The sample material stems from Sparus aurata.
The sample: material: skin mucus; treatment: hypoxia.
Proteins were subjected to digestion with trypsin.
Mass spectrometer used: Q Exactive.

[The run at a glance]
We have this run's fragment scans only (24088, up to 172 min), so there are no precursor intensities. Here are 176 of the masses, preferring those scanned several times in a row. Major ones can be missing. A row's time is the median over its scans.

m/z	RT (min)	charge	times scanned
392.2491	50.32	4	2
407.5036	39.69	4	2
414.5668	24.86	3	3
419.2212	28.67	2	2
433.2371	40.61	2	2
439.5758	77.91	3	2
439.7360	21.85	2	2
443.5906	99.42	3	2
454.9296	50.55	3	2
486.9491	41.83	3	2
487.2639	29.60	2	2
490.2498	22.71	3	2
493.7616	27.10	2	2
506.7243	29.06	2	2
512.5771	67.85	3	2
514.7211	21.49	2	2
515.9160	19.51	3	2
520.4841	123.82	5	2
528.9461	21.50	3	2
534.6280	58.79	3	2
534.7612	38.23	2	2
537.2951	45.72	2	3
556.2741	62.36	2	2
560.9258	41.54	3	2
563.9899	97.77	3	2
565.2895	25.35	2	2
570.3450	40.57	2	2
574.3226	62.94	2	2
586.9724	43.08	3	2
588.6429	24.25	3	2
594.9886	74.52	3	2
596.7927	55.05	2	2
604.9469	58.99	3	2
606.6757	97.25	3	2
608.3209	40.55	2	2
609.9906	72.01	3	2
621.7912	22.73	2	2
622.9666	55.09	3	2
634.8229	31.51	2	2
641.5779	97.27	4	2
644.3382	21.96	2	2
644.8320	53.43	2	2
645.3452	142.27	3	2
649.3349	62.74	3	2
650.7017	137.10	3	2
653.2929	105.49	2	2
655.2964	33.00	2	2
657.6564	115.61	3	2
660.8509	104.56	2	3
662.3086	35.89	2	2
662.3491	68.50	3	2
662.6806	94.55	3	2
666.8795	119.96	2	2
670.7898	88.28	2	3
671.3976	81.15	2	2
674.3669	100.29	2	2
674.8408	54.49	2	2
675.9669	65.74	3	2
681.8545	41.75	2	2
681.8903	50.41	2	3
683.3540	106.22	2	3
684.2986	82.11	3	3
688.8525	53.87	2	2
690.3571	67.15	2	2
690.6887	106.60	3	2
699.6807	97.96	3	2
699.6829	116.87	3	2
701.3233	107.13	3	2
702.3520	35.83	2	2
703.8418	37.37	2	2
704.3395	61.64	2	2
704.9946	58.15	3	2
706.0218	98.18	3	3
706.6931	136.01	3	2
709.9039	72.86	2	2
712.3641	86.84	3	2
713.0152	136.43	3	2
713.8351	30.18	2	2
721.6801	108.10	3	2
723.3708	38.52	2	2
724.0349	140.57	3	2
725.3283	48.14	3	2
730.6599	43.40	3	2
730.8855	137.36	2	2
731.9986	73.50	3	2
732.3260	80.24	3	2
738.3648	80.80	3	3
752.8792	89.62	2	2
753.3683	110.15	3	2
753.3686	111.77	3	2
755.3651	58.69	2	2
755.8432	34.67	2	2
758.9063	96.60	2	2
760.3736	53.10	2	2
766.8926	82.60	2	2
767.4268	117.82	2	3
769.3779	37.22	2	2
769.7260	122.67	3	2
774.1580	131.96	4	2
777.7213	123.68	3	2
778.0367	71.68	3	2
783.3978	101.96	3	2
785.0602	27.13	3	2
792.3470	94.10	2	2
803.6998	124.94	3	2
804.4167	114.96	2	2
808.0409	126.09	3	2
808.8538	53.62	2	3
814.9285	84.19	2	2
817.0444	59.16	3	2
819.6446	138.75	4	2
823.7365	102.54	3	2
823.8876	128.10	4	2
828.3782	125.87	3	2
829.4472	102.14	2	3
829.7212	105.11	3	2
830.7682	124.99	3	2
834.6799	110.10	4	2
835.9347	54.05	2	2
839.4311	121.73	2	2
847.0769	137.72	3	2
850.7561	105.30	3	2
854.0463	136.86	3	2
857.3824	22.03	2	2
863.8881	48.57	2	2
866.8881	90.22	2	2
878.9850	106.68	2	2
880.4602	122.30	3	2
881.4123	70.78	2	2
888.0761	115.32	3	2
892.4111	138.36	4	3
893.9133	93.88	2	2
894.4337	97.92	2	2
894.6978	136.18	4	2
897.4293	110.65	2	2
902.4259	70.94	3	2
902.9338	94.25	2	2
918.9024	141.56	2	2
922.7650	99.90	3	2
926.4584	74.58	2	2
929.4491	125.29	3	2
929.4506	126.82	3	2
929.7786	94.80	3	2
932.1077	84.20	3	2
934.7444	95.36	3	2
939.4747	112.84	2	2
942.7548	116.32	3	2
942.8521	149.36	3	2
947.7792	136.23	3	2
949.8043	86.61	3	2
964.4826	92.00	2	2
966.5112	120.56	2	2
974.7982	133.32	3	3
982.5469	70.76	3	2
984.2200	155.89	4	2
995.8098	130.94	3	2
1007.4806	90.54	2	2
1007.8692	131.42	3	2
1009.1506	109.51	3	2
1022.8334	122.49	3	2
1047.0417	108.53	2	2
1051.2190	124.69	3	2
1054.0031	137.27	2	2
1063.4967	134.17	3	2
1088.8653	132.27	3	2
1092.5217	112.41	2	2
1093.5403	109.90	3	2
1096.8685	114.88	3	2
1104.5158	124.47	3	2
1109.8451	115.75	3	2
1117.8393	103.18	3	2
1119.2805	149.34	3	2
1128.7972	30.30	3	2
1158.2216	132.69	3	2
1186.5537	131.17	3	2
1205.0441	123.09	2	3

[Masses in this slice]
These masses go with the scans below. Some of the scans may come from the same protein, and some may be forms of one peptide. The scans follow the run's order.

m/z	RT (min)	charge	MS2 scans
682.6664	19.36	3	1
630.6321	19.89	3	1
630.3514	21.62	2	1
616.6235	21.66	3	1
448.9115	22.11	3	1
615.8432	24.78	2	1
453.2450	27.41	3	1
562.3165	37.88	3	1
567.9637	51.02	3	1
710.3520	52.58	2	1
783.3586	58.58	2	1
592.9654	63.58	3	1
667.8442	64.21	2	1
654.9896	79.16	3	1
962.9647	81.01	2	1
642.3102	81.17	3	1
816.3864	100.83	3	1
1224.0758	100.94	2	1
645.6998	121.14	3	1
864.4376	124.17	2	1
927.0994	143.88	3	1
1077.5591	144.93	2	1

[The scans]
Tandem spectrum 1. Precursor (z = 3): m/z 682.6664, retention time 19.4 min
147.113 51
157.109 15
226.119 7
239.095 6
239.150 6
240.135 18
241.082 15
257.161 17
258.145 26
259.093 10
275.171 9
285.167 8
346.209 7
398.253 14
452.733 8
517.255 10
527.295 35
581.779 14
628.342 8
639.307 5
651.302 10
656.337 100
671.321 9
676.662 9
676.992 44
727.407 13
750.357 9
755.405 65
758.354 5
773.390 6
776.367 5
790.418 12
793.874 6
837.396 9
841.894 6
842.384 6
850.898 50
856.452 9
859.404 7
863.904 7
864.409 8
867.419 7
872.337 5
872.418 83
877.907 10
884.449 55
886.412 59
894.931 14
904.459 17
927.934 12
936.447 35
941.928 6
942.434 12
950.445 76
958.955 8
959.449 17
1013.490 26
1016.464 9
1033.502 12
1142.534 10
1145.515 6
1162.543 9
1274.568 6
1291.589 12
Peptide candidates:
  RQLEEVEEENSRSNAQK | 0.99
Protein: Myosin-10-like (myh14, A0A671X426)
Marked peaks: [(147.113, "y1"), (275.171, "y2"), (346.209, "y3"), (790.418, "y7"), (904.459, "y8"), (452.733, "y8++"), (1033.502, "y9"), (517.255, "y9++"), (1162.543, "y10"), (581.779, "y10++"), (1291.589, "y11"), (285.167, "b2"), (398.253, "b3"), (527.295, "b4"), (656.337, "b5"), (755.405, "b6"), (884.449, "b7"), (1013.490, "b8"), (1142.534, "b9"), (750.357, "b12++"), (793.874, "b13++"), (850.898, "b14++"), (886.412, "b15++"), (950.445, "b16++"), (257.161, "y2-H2O"), (258.145, "y2-NH3"), (773.390, "y7-NH3"), (1145.515, "y10-NH3"), (1274.568, "y11-NH3"), (872.418, "y15-H2O++"), (936.447, "y16-H2O++"), (639.307, "b5-NH3"), (867.419, "b7-NH3"), (841.894, "b14-H2O++"), (842.384, "b14-NH3++"), (877.907, "b15-NH3++"), (941.928, "b16-NH3++"), (628.342, "a5"), (727.407, "a6"), (856.452, "a7"), (676.662, "parent-H2O+++"), (676.992, "parent-NH3+++"), (241.082, "int EE-H2O"), (259.093, "int EE"), (942.434, "b16-NH3++ isotope")]

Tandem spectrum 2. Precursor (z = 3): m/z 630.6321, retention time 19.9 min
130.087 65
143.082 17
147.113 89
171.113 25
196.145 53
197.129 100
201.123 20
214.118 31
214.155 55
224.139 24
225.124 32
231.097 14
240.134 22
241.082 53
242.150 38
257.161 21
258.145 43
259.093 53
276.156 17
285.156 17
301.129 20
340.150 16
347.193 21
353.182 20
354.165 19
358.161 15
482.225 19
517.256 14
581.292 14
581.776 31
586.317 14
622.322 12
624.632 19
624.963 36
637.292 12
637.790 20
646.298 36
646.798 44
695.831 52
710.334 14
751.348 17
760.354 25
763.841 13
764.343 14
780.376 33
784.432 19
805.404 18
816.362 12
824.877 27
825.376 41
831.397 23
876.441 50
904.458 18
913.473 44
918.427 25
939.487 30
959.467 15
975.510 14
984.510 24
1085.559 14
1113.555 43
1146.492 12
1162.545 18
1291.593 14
Against scan 1, the neutral mass is about 156.10 Da lighter. Shared peaks include that scan's y1, y8, y9++, y10, y10++ and y11. Moved by the same mass: that scan's b3 to 242.150 (b2 here).
Peptide candidates:
  QLEEVEEENSRSNAQK | 0.99
Protein: Myosin-10-like (myh14, A0A671X426)
Marked peaks: [(147.113, "y1"), (904.458, "y8"), (517.256, "y9++"), (1162.545, "y10"), (581.776, "y10++"), (1291.593, "y11"), (646.298, "y11++"), (695.831, "y12++"), (760.354, "y13++"), (824.877, "y14++"), (242.150, "b2"), (130.087, "y1-NH3"), (257.161, "y2-H2O"), (258.145, "y2-NH3"), (637.292, "y11-H2O++"), (637.790, "y11-NH3++"), (751.348, "y13-H2O++"), (816.362, "y14-NH3++"), (224.139, "b2-H2O"), (225.124, "b2-NH3"), (353.182, "b3-H2O"), (354.165, "b3-NH3"), (482.225, "b4-H2O"), (581.292, "b5-H2O"), (710.334, "b6-H2O"), (763.841, "b13-H2O++"), (214.155, "a2"), (624.632, "parent-H2O+++"), (624.963, "parent-NH3+++"), (231.097, "int EE-CO"), (241.082, "int EE-H2O"), (259.093, "int EE"), (340.150, "int EEV-H2O"), (358.161, "int EEV"), (646.798, "y11++ isotope"), (764.343, "b13-H2O++ isotope"), (825.376, "y14++ isotope")]

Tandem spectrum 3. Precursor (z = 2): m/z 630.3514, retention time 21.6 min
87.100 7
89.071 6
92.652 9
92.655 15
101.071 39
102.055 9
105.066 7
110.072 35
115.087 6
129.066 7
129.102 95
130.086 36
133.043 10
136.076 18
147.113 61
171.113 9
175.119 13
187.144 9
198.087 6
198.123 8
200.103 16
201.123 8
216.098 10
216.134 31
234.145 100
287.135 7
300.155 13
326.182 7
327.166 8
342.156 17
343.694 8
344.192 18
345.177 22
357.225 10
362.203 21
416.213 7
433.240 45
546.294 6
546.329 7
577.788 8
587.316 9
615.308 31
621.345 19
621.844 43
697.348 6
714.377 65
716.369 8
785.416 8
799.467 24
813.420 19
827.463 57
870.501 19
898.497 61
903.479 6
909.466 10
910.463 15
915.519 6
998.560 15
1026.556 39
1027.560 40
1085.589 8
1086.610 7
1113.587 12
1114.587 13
Peptide candidates:
  LSREEVIAQSK | 0.99
Protein: Myosin-10-like (myh14, A0A671X426)
Marked peaks: [(147.113, "y1"), (234.145, "y2"), (362.203, "y3"), (433.240, "y4"), (546.329, "y5"), (903.479, "y8"), (201.123, "b2"), (357.225, "b3"), (615.308, "b5"), (714.377, "b6"), (827.463, "b7"), (898.497, "b8"), (1026.556, "b9"), (1113.587, "b10"), (129.102, "y1-H2O"), (130.086, "y1-NH3"), (216.134, "y2-H2O"), (344.192, "y3-H2O"), (345.177, "y3-NH3"), (416.213, "y4-NH3"), (697.348, "b6-NH3"), (587.316, "a5"), (799.467, "a7"), (870.501, "a8"), (998.560, "a9"), (1085.589, "a10"), (621.345, "parent-H2O++"), (198.087, "int QS-H2O"), (200.103, "int AQ"), (216.098, "int QS"), (287.135, "int AQS"), (101.071, "Q immonium"), (102.055, "E immonium"), (1027.560, "b9 isotope"), (1114.587, "b10 isotope")]

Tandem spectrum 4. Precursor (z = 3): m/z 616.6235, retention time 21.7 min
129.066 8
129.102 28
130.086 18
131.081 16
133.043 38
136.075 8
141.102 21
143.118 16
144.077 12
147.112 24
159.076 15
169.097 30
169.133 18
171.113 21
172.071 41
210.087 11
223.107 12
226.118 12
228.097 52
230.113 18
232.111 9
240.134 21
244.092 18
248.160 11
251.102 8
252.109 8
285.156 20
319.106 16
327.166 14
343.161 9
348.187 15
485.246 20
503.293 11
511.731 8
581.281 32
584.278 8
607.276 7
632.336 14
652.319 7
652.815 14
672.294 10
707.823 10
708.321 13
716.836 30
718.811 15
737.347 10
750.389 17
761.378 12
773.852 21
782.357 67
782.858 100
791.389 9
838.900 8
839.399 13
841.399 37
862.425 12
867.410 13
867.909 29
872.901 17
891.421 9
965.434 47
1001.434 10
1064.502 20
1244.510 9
Peptide candidates:
  NGLMERQEEEEERAK | 0.99
Protein: Myosin-10-like (myh14, A0A671X426)
Marked peaks: [(147.112, "y1"), (503.293, "y4"), (632.336, "y5"), (761.378, "y6"), (652.319, "y10++"), (716.836, "y11++"), (782.357, "y12++"), (838.900, "y13++"), (867.410, "y14++"), (172.071, "b2"), (285.156, "b3"), (129.102, "y1-H2O"), (130.086, "y1-NH3"), (708.321, "y11-NH3++"), (144.077, "a2"), (782.858, "y12++ isotope"), (839.399, "y13++ isotope")]

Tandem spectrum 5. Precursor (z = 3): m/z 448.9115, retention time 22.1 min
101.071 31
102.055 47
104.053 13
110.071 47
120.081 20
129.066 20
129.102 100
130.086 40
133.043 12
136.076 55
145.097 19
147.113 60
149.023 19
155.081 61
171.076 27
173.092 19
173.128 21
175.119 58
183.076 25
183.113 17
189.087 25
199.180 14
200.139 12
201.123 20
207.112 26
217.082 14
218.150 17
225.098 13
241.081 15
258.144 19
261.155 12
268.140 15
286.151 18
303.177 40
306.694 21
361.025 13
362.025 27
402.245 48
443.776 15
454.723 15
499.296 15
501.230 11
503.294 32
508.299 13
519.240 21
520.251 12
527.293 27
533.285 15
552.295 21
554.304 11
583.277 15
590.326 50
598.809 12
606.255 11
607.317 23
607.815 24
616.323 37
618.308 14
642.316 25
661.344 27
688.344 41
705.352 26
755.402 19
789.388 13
Peptide candidates:
  LQRELDSTVQR | 0.99
Protein: Myosin-10-like (myh14, A0A671X426)
Marked peaks: [(175.119, "y1"), (303.177, "y2"), (402.245, "y3"), (503.294, "y4"), (590.326, "y5"), (705.352, "y6"), (552.295, "y9++"), (616.323, "y10++"), (527.293, "b4"), (755.402, "b6"), (286.151, "y2-NH3"), (607.317, "y10-H2O++"), (607.815, "y10-NH3++"), (499.296, "a4"), (101.071, "Q immonium"), (102.055, "E immonium")]

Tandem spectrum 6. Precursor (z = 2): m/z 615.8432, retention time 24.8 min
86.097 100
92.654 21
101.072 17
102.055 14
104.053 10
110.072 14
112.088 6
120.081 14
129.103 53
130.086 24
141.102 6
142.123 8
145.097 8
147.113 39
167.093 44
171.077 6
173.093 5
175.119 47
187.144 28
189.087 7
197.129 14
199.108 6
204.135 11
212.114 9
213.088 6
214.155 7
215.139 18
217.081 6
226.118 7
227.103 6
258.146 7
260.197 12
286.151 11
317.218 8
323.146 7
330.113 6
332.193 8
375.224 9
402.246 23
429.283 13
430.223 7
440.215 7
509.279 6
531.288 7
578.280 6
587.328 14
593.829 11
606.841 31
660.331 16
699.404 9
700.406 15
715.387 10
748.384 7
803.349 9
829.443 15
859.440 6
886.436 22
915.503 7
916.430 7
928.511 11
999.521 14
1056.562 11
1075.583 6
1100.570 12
Peptide candidates:
  ITLSREEVQR | 0.99
Protein: Myosin-10-like (myh14, A0A671X426)
Marked peaks: [(175.119, "y1"), (402.246, "y3"), (531.288, "y4"), (660.331, "y5"), (215.139, "b2"), (700.406, "b6"), (829.443, "b7"), (928.511, "b8"), (1056.562, "b9"), (286.151, "y2-NH3"), (886.436, "y7-NH3"), (999.521, "y8-NH3"), (1100.570, "y9-NH3"), (197.129, "b2-H2O"), (187.144, "a2"), (606.841, "parent-H2O++"), (86.097, "L/I immonium"), (101.072, "Q immonium"), (102.055, "E immonium"), (112.088, "R-NH3 immonium")]

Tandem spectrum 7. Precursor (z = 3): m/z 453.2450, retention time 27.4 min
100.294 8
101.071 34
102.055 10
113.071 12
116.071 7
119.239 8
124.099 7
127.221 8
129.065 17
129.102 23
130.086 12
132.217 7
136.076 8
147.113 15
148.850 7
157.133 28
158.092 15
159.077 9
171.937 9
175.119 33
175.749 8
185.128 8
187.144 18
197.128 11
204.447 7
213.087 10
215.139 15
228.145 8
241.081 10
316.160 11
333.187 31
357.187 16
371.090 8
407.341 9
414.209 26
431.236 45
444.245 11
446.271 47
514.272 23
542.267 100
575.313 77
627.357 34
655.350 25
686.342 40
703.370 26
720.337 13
Peptide candidates:
  RAEGQLQELSAR | 0.99
Protein: Myosin-10-like (myh14, A0A671X426)
Marked peaks: [(175.119, "y1"), (333.187, "y3"), (446.271, "y4"), (575.313, "y5"), (703.370, "y6"), (228.145, "b2"), (357.187, "b3"), (414.209, "b4"), (542.267, "b5"), (655.350, "b6"), (158.092, "y1-NH3"), (316.160, "y3-NH3"), (686.342, "y6-NH3"), (514.272, "a5"), (627.357, "a6"), (159.077, "int SA"), (101.071, "Q immonium"), (102.055, "E immonium")]

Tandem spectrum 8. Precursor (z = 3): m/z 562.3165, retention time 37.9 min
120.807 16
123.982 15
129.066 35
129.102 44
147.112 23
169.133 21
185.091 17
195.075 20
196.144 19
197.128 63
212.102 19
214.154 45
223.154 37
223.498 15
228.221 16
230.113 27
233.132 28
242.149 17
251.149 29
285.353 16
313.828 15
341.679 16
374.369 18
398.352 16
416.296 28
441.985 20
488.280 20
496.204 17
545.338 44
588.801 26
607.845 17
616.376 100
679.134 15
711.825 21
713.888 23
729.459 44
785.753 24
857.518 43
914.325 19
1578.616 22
Peptide candidates:
  QIQTQTQQLAELRK | 0.99
Protein: Myosin-10-like (myh14, A0A671X426)
Marked peaks: [(147.112, "y1"), (416.296, "y3"), (545.338, "y4"), (616.376, "y5"), (729.459, "y6"), (857.518, "y7"), (607.845, "y10++"), (242.149, "b2"), (129.102, "y1-H2O"), (713.888, "y12-NH3++"), (214.154, "a2")]

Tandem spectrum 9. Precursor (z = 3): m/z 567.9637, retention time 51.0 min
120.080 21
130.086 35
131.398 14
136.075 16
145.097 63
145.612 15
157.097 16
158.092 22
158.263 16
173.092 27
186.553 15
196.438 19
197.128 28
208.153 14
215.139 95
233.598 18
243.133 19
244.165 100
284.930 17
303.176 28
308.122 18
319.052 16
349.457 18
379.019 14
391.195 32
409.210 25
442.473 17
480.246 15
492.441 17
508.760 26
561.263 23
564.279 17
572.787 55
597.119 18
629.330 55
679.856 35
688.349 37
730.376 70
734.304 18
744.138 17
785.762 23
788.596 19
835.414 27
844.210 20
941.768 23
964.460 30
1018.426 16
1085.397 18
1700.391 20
Peptide candidates:
  EITTLQGRLEEEGAR | 0.99
Protein: Myosin-10-like (myh14, A0A671X426)
Marked peaks: [(303.176, "y3"), (561.263, "y5"), (480.246, "y8++"), (508.760, "y9++"), (572.787, "y10++"), (629.330, "y11++"), (679.856, "y12++"), (730.376, "y13++"), (243.133, "b2"), (158.092, "y1-NH3"), (564.279, "y10-NH3++"), (215.139, "a2")]

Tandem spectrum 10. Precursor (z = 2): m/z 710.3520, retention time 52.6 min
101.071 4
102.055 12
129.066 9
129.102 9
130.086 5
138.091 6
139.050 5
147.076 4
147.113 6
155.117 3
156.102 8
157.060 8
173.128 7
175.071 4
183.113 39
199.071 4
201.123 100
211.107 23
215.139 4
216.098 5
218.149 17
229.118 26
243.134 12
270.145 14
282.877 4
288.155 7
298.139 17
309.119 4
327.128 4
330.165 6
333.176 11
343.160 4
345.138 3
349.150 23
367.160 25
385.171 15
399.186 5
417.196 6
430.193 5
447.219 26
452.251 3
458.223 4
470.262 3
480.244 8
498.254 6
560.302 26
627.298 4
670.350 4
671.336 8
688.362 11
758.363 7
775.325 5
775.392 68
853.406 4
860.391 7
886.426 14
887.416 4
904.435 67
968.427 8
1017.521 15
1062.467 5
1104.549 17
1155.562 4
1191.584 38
Peptide candidates:
  EVSSLESQLNDAK | 0.99
Protein: Myosin-10-like (myh14, A0A671X426)
Marked peaks: [(147.113, "y1"), (218.149, "y2"), (333.176, "y3"), (447.219, "y4"), (560.302, "y5"), (688.362, "y6"), (775.392, "y7"), (904.435, "y8"), (1017.521, "y9"), (1104.549, "y10"), (1191.584, "y11"), (229.118, "b2"), (860.391, "b8"), (129.102, "y1-H2O"), (130.086, "y1-NH3"), (430.193, "y4-NH3"), (670.350, "y6-H2O"), (671.336, "y6-NH3"), (758.363, "y7-NH3"), (886.426, "y8-H2O"), (887.416, "y8-NH3"), (211.107, "b2-H2O"), (298.139, "b3-H2O"), (385.171, "b4-H2O"), (498.254, "b5-H2O"), (627.298, "b6-H2O"), (102.055, "a1"), (201.123, "a2"), (288.155, "a3"), (147.076, "int SS-CO"), (157.060, "int SS-H2O"), (175.071, "int SS"), (215.139, "int LE-CO"), (216.098, "int SQ"), (243.134, "int LE"), (327.128, "int ESQ-H2O"), (330.165, "int SLE"), (343.160, "int LND"), (345.138, "int ESQ"), (417.196, "int SSLE"), (458.223, "int LESQ"), (101.071, "Q immonium")]

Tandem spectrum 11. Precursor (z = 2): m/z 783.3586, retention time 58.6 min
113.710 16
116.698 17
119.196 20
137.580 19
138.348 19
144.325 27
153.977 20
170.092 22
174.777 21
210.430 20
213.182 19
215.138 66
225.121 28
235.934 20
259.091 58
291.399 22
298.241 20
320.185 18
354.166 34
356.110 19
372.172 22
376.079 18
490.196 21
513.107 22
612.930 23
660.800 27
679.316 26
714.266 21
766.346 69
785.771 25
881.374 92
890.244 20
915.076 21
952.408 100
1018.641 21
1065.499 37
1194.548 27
Peptide candidates:
  ELEELADSGQSMTR | 0.90
Protein: Myosin-10-like (myh14, A0A671X426)
Marked peaks: [(679.316, "y6"), (766.346, "y7"), (881.374, "y8"), (952.408, "y9"), (1065.499, "y10"), (1194.548, "y11"), (372.172, "b3"), (225.121, "b2-H2O"), (354.166, "b3-H2O"), (215.138, "a2"), (259.091, "int EE")]

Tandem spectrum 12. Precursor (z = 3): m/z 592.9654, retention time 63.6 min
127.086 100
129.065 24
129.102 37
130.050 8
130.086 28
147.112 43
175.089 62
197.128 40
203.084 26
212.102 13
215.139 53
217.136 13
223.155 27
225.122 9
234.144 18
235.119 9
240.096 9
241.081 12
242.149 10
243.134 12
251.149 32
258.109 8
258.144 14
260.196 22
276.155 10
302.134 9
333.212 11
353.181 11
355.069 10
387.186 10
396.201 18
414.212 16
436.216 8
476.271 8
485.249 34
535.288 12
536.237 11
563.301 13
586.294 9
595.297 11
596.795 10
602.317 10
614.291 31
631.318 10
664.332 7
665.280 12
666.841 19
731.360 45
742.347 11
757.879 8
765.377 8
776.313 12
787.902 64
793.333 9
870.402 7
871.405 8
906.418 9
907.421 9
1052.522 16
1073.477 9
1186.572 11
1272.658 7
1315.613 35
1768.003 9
Peptide candidates:
  AMLEEERQNLSSELK | 0.99
Protein: Myosin-10-like (myh14, A0A671X426)
Marked peaks: [(147.112, "y1"), (260.196, "y2"), (476.271, "y4"), (563.301, "y5"), (602.317, "y10++"), (666.841, "y11++"), (731.360, "y12++"), (787.902, "y13++"), (203.084, "b2"), (129.102, "y1-H2O"), (130.086, "y1-NH3"), (175.089, "a2")]
Probably co-isolated: HLYAEQQLQEMEEK, charge 3, m/z 592.61; its peaks: b2 251.149, y2 276.155, b3 414.212, b4 485.249, y4 536.237, b5 614.291, y5 665.280, b6 742.347, y6 793.333, b7 870.402, y7 906.418

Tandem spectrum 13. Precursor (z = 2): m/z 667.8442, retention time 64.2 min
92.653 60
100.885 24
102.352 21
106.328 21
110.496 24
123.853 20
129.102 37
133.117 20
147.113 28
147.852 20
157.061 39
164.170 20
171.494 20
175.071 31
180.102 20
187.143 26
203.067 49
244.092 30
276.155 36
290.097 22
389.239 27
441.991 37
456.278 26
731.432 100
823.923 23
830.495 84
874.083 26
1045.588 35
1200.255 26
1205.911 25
Peptide candidates:
  SDSSQVTQLLEK | 0.99
Protein: AIG1-type G domain-containing protein (A0A671U0M7)
Marked peaks: [(147.113, "y1"), (276.155, "y2"), (389.239, "y3"), (731.432, "y6"), (830.495, "y7"), (1045.588, "y9"), (203.067, "b2"), (290.097, "b3"), (129.102, "y1-H2O"), (175.071, "a2"), (456.278, "int TQLL")]

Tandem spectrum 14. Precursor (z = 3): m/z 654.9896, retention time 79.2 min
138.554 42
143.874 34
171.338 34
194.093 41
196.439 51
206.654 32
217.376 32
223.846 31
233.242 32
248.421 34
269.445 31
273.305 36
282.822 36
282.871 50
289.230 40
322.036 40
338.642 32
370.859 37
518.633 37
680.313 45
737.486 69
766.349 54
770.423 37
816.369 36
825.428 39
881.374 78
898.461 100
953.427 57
Peptide candidates:
  LQRELEELADSGQSMTR | 0.60
Protein: Myosin-10-like (myh14, A0A671X426), if the peptide is right
Marked peaks: [(766.349, "y7"), (881.374, "y8"), (898.461, "b7")]

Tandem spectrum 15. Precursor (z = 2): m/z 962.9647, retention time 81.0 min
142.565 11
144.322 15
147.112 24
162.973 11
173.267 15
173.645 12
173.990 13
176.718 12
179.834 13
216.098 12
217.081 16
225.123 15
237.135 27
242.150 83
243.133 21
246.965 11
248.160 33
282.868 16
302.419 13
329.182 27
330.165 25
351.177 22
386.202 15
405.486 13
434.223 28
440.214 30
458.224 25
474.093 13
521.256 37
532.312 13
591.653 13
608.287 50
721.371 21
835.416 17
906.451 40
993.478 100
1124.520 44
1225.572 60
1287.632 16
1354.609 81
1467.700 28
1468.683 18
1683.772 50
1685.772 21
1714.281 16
Peptide candidates:
  LQSEIETMSANLSSADTK | 0.99
Protein: Myosin-10-like (myh14, A0A671X426)
Marked peaks: [(147.112, "y1"), (248.160, "y2"), (434.223, "y4"), (521.256, "y5"), (608.287, "y6"), (721.371, "y7"), (835.416, "y8"), (906.451, "y9"), (993.478, "y10"), (1124.520, "y11"), (1225.572, "y12"), (1354.609, "y13"), (1467.700, "y14"), (1683.772, "y16"), (242.150, "b2"), (329.182, "b3"), (458.224, "b4"), (225.123, "b2-NH3"), (440.214, "b4-H2O"), (216.098, "int QS"), (217.081, "int SE"), (243.133, "int EI"), (330.165, "int SEI"), (386.202, "int SANL")]

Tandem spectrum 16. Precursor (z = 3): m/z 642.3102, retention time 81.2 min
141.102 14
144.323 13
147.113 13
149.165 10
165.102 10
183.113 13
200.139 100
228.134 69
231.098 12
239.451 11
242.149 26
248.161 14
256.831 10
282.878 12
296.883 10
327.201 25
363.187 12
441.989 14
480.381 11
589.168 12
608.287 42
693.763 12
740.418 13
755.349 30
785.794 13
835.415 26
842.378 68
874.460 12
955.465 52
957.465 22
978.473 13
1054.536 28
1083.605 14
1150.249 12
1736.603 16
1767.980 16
The same neutral mass as scan 15, at another charge and at about the same time. The peaks in common include that scan's b2, y1, y2, y6 and y8.
Peptide candidates:
  LQSEIETMSANLSSADTK | 0.90
Protein: Myosin-10-like (myh14, A0A671X426)
Marked peaks: [(147.113, "y1"), (248.161, "y2"), (363.187, "y3"), (608.287, "y6"), (835.415, "y8"), (242.149, "b2")]

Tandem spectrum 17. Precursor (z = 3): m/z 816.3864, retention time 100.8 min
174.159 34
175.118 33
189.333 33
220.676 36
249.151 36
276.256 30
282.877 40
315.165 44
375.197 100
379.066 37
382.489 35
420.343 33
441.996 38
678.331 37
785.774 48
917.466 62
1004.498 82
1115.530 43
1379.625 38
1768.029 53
Peptide candidates:
  VSQLEEELEEEQSNSELVAER | 0.90
Protein: Myosin-10-like (myh14, A0A671X426)
Marked peaks: [(175.118, "y1"), (375.197, "y3"), (917.466, "y8"), (1004.498, "y9"), (315.165, "b3"), (1115.530, "y10-NH3")]

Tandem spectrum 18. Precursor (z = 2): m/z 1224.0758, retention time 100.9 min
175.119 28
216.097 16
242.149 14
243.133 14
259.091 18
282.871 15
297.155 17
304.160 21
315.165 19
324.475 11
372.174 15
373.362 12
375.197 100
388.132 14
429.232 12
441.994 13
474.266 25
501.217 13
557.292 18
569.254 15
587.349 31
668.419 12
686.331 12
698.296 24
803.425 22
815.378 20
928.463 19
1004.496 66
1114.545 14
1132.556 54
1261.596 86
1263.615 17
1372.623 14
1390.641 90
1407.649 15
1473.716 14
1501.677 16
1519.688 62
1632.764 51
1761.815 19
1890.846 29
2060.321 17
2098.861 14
Same neutral mass as scan 17, in a different charge state and at about the same time. The peaks in common include scan 17's b3, y1, y3 and y9.
Peptide candidates:
  VSQLEEELEEEQSNSELVAER | 0.99
Protein: Myosin-10-like (myh14, A0A671X426)
Marked peaks: [(175.119, "y1"), (304.160, "y2"), (375.197, "y3"), (474.266, "y4"), (587.349, "y5"), (803.425, "y7"), (1004.496, "y9"), (1132.556, "y10"), (1261.596, "y11"), (1390.641, "y12"), (1519.688, "y13"), (1632.764, "y14"), (1761.815, "y15"), (1890.846, "y16"), (315.165, "b3"), (557.292, "b5"), (686.331, "b6"), (815.378, "b7"), (928.463, "b8"), (1114.545, "y10-H2O"), (1372.623, "y12-H2O"), (1501.677, "y13-H2O"), (297.155, "b3-H2O"), (216.097, "int SQ"), (242.149, "int QL"), (243.133, "int LE"), (259.091, "int EE"), (372.174, "int LEE"), (388.132, "int EEE"), (429.232, "int SELV"), (501.217, "int LEEE")]

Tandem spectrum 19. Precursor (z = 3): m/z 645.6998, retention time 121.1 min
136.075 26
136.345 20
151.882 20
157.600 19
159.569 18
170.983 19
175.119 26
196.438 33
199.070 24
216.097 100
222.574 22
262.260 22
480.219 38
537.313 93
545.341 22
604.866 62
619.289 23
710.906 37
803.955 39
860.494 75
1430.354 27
Peptide candidates:
  SQLSVPDWRAPLPLSLR | 0.90
Protein: Myosin-10-like (myh14, A0A671X426)
Marked peaks: [(175.119, "y1"), (604.866, "y10++"), (710.906, "y12++"), (803.955, "y14++"), (860.494, "y15++"), (216.097, "b2"), (199.070, "b2-NH3")]

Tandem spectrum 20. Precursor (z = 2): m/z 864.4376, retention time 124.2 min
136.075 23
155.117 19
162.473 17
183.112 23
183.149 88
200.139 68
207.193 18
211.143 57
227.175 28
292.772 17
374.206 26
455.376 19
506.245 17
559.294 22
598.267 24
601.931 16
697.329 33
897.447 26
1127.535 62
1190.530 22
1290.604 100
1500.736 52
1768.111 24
Peptide candidates:
  NLPIYTESIVEMYR | 0.90
Protein: Myosin-10-like (myh14, A0A671X426)
Marked peaks: [(598.267, "y4"), (697.329, "y5"), (897.447, "y7"), (1127.535, "y9"), (1290.604, "y10"), (1500.736, "y12"), (200.139, "a2"), (183.149, "int LP-CO"), (211.143, "int LP"), (374.206, "int PIY"), (136.075, "Y immonium")]

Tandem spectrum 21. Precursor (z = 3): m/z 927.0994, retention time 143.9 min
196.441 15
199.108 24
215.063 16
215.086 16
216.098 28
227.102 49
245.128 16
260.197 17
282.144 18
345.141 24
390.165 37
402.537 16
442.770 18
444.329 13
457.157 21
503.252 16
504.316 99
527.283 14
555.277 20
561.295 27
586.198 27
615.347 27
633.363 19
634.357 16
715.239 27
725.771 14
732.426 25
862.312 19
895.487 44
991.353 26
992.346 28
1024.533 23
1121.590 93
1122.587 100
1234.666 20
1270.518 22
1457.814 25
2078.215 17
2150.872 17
Peptide candidates:
  SQEPLPEDDEEFELPEYVEPFLK | 0.99
Protein: Pre-mRNA-processing-splicing factor 8 (PRPF8, A0A671XKY5)
Marked peaks: [(260.197, "y2"), (504.316, "y4"), (633.363, "y5"), (732.426, "y6"), (895.487, "y7"), (1024.533, "y8"), (1121.590, "y9"), (561.295, "y9++"), (1234.666, "y10"), (216.098, "b2"), (345.141, "b3"), (555.277, "b5"), (615.347, "y5-H2O"), (527.283, "a5"), (199.108, "int EP-CO"), (227.102, "int EP"), (245.128, "int PF"), (390.165, "int PEY"), (457.157, "int PEDD"), (503.252, "int LPEY"), (586.198, "int PEDDE"), (715.239, "int PEDDEE"), (1122.587, "y9 isotope")]

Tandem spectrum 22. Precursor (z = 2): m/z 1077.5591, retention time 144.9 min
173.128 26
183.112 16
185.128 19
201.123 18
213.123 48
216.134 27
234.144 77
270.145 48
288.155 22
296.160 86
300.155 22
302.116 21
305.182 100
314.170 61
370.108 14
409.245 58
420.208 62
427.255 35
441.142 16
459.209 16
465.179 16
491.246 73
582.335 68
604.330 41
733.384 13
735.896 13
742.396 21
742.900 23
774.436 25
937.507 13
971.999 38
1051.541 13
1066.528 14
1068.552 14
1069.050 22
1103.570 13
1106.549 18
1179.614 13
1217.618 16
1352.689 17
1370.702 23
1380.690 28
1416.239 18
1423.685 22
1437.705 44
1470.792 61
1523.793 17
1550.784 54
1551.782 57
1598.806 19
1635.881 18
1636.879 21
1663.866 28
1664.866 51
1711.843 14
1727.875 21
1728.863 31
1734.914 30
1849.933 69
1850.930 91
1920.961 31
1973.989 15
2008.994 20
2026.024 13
Peptide candidates:
  [Acetyl]-AVTIEDLYRNYGLLADASK | 0.99
Protein: Apoptosis inhibitor 5 (API5, A0A671XXL9)
Marked peaks: [(234.144, "y2"), (305.182, "y3"), (420.208, "y4"), (491.246, "y5"), (604.330, "y6"), (774.436, "y8"), (937.507, "y9"), (1051.541, "y10"), (1370.702, "y12"), (742.396, "y13++"), (1598.806, "y14"), (1727.875, "y15"), (213.123, "b2"), (314.170, "b3"), (427.255, "b4"), (1103.570, "b9"), (1217.618, "b10"), (1380.690, "b11"), (1437.705, "b12"), (1550.784, "b13"), (1663.866, "b14"), (1734.914, "b15"), (1849.933, "b16"), (1920.961, "b17"), (216.134, "y2-H2O"), (288.155, "y3-NH3"), (1352.689, "y12-H2O"), (296.160, "b3-H2O"), (409.245, "b4-H2O"), (185.128, "a2"), (1635.881, "a14"), (1068.552, "parent-H2O++"), (1069.050, "parent-NH3++"), (173.128, "int VT-CO"), (183.112, "int VT-H2O"), (201.123, "int VT"), (300.155, "int LAD"), (459.209, "int TIED"), (742.900, "y13++ isotope"), (1551.782, "b13 isotope"), (1636.879, "a14 isotope"), (1664.866, "b14 isotope"), (1850.930, "b16 isotope")]

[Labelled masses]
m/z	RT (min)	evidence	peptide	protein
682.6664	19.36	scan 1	RQLEEVEEENSRSNAQK	myh14
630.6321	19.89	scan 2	QLEEVEEENSRSNAQK	myh14
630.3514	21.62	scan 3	LSREEVIAQSK	myh14
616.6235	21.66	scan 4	NGLMERQEEEEERAK	myh14
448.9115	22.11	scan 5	LQRELDSTVQR	myh14
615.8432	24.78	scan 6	ITLSREEVQR	myh14
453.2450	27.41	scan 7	RAEGQLQELSAR	myh14
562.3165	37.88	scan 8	QIQTQTQQLAELRK	myh14
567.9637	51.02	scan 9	EITTLQGRLEEEGAR	myh14
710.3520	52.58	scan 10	EVSSLESQLNDAK	myh14
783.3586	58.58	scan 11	ELEELADSGQSMTR	myh14
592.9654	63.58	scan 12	AMLEEERQNLSSELK	myh14
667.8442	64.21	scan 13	SDSSQVTQLLEK	AIG1-type G domain-containing protein (A0A671U0M7)
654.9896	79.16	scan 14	LQRELEELADSGQSMTR (uncertain)	myh14, if the peptide is right
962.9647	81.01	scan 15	LQSEIETMSANLSSADTK	myh14
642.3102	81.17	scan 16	LQSEIETMSANLSSADTK	myh14
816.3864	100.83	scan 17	VSQLEEELEEEQSNSELVAER	myh14
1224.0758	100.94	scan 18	VSQLEEELEEEQSNSELVAER	myh14
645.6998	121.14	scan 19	SQLSVPDWRAPLPLSLR	myh14
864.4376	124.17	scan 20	NLPIYTESIVEMYR	myh14
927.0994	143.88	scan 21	SQEPLPEDDEEFELPEYVEPFLK	PRPF8
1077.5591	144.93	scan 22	[Acetyl]-AVTIEDLYRNYGLLADASK	API5

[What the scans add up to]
- Scans 1, 2, 3, 4, 5, 6, 7, 8, 9, 10, 11, 12, 15, 16, 17, 18, 19 and 20: 16 peptides of Myosin-10-like (myh14, A0A671X426). These scans cover residues 78-87, 139-152, 1135-1149, 1271-1285, 1300-1311, 1329-1346, 1353-1365, 1390-1404, 1409-1422, 1441-1451, 1710-1720, 1782-1802, 1928-1944, 1950-1963 and 1970-1986 of its 2039 residues. Scan 14 may belong here too.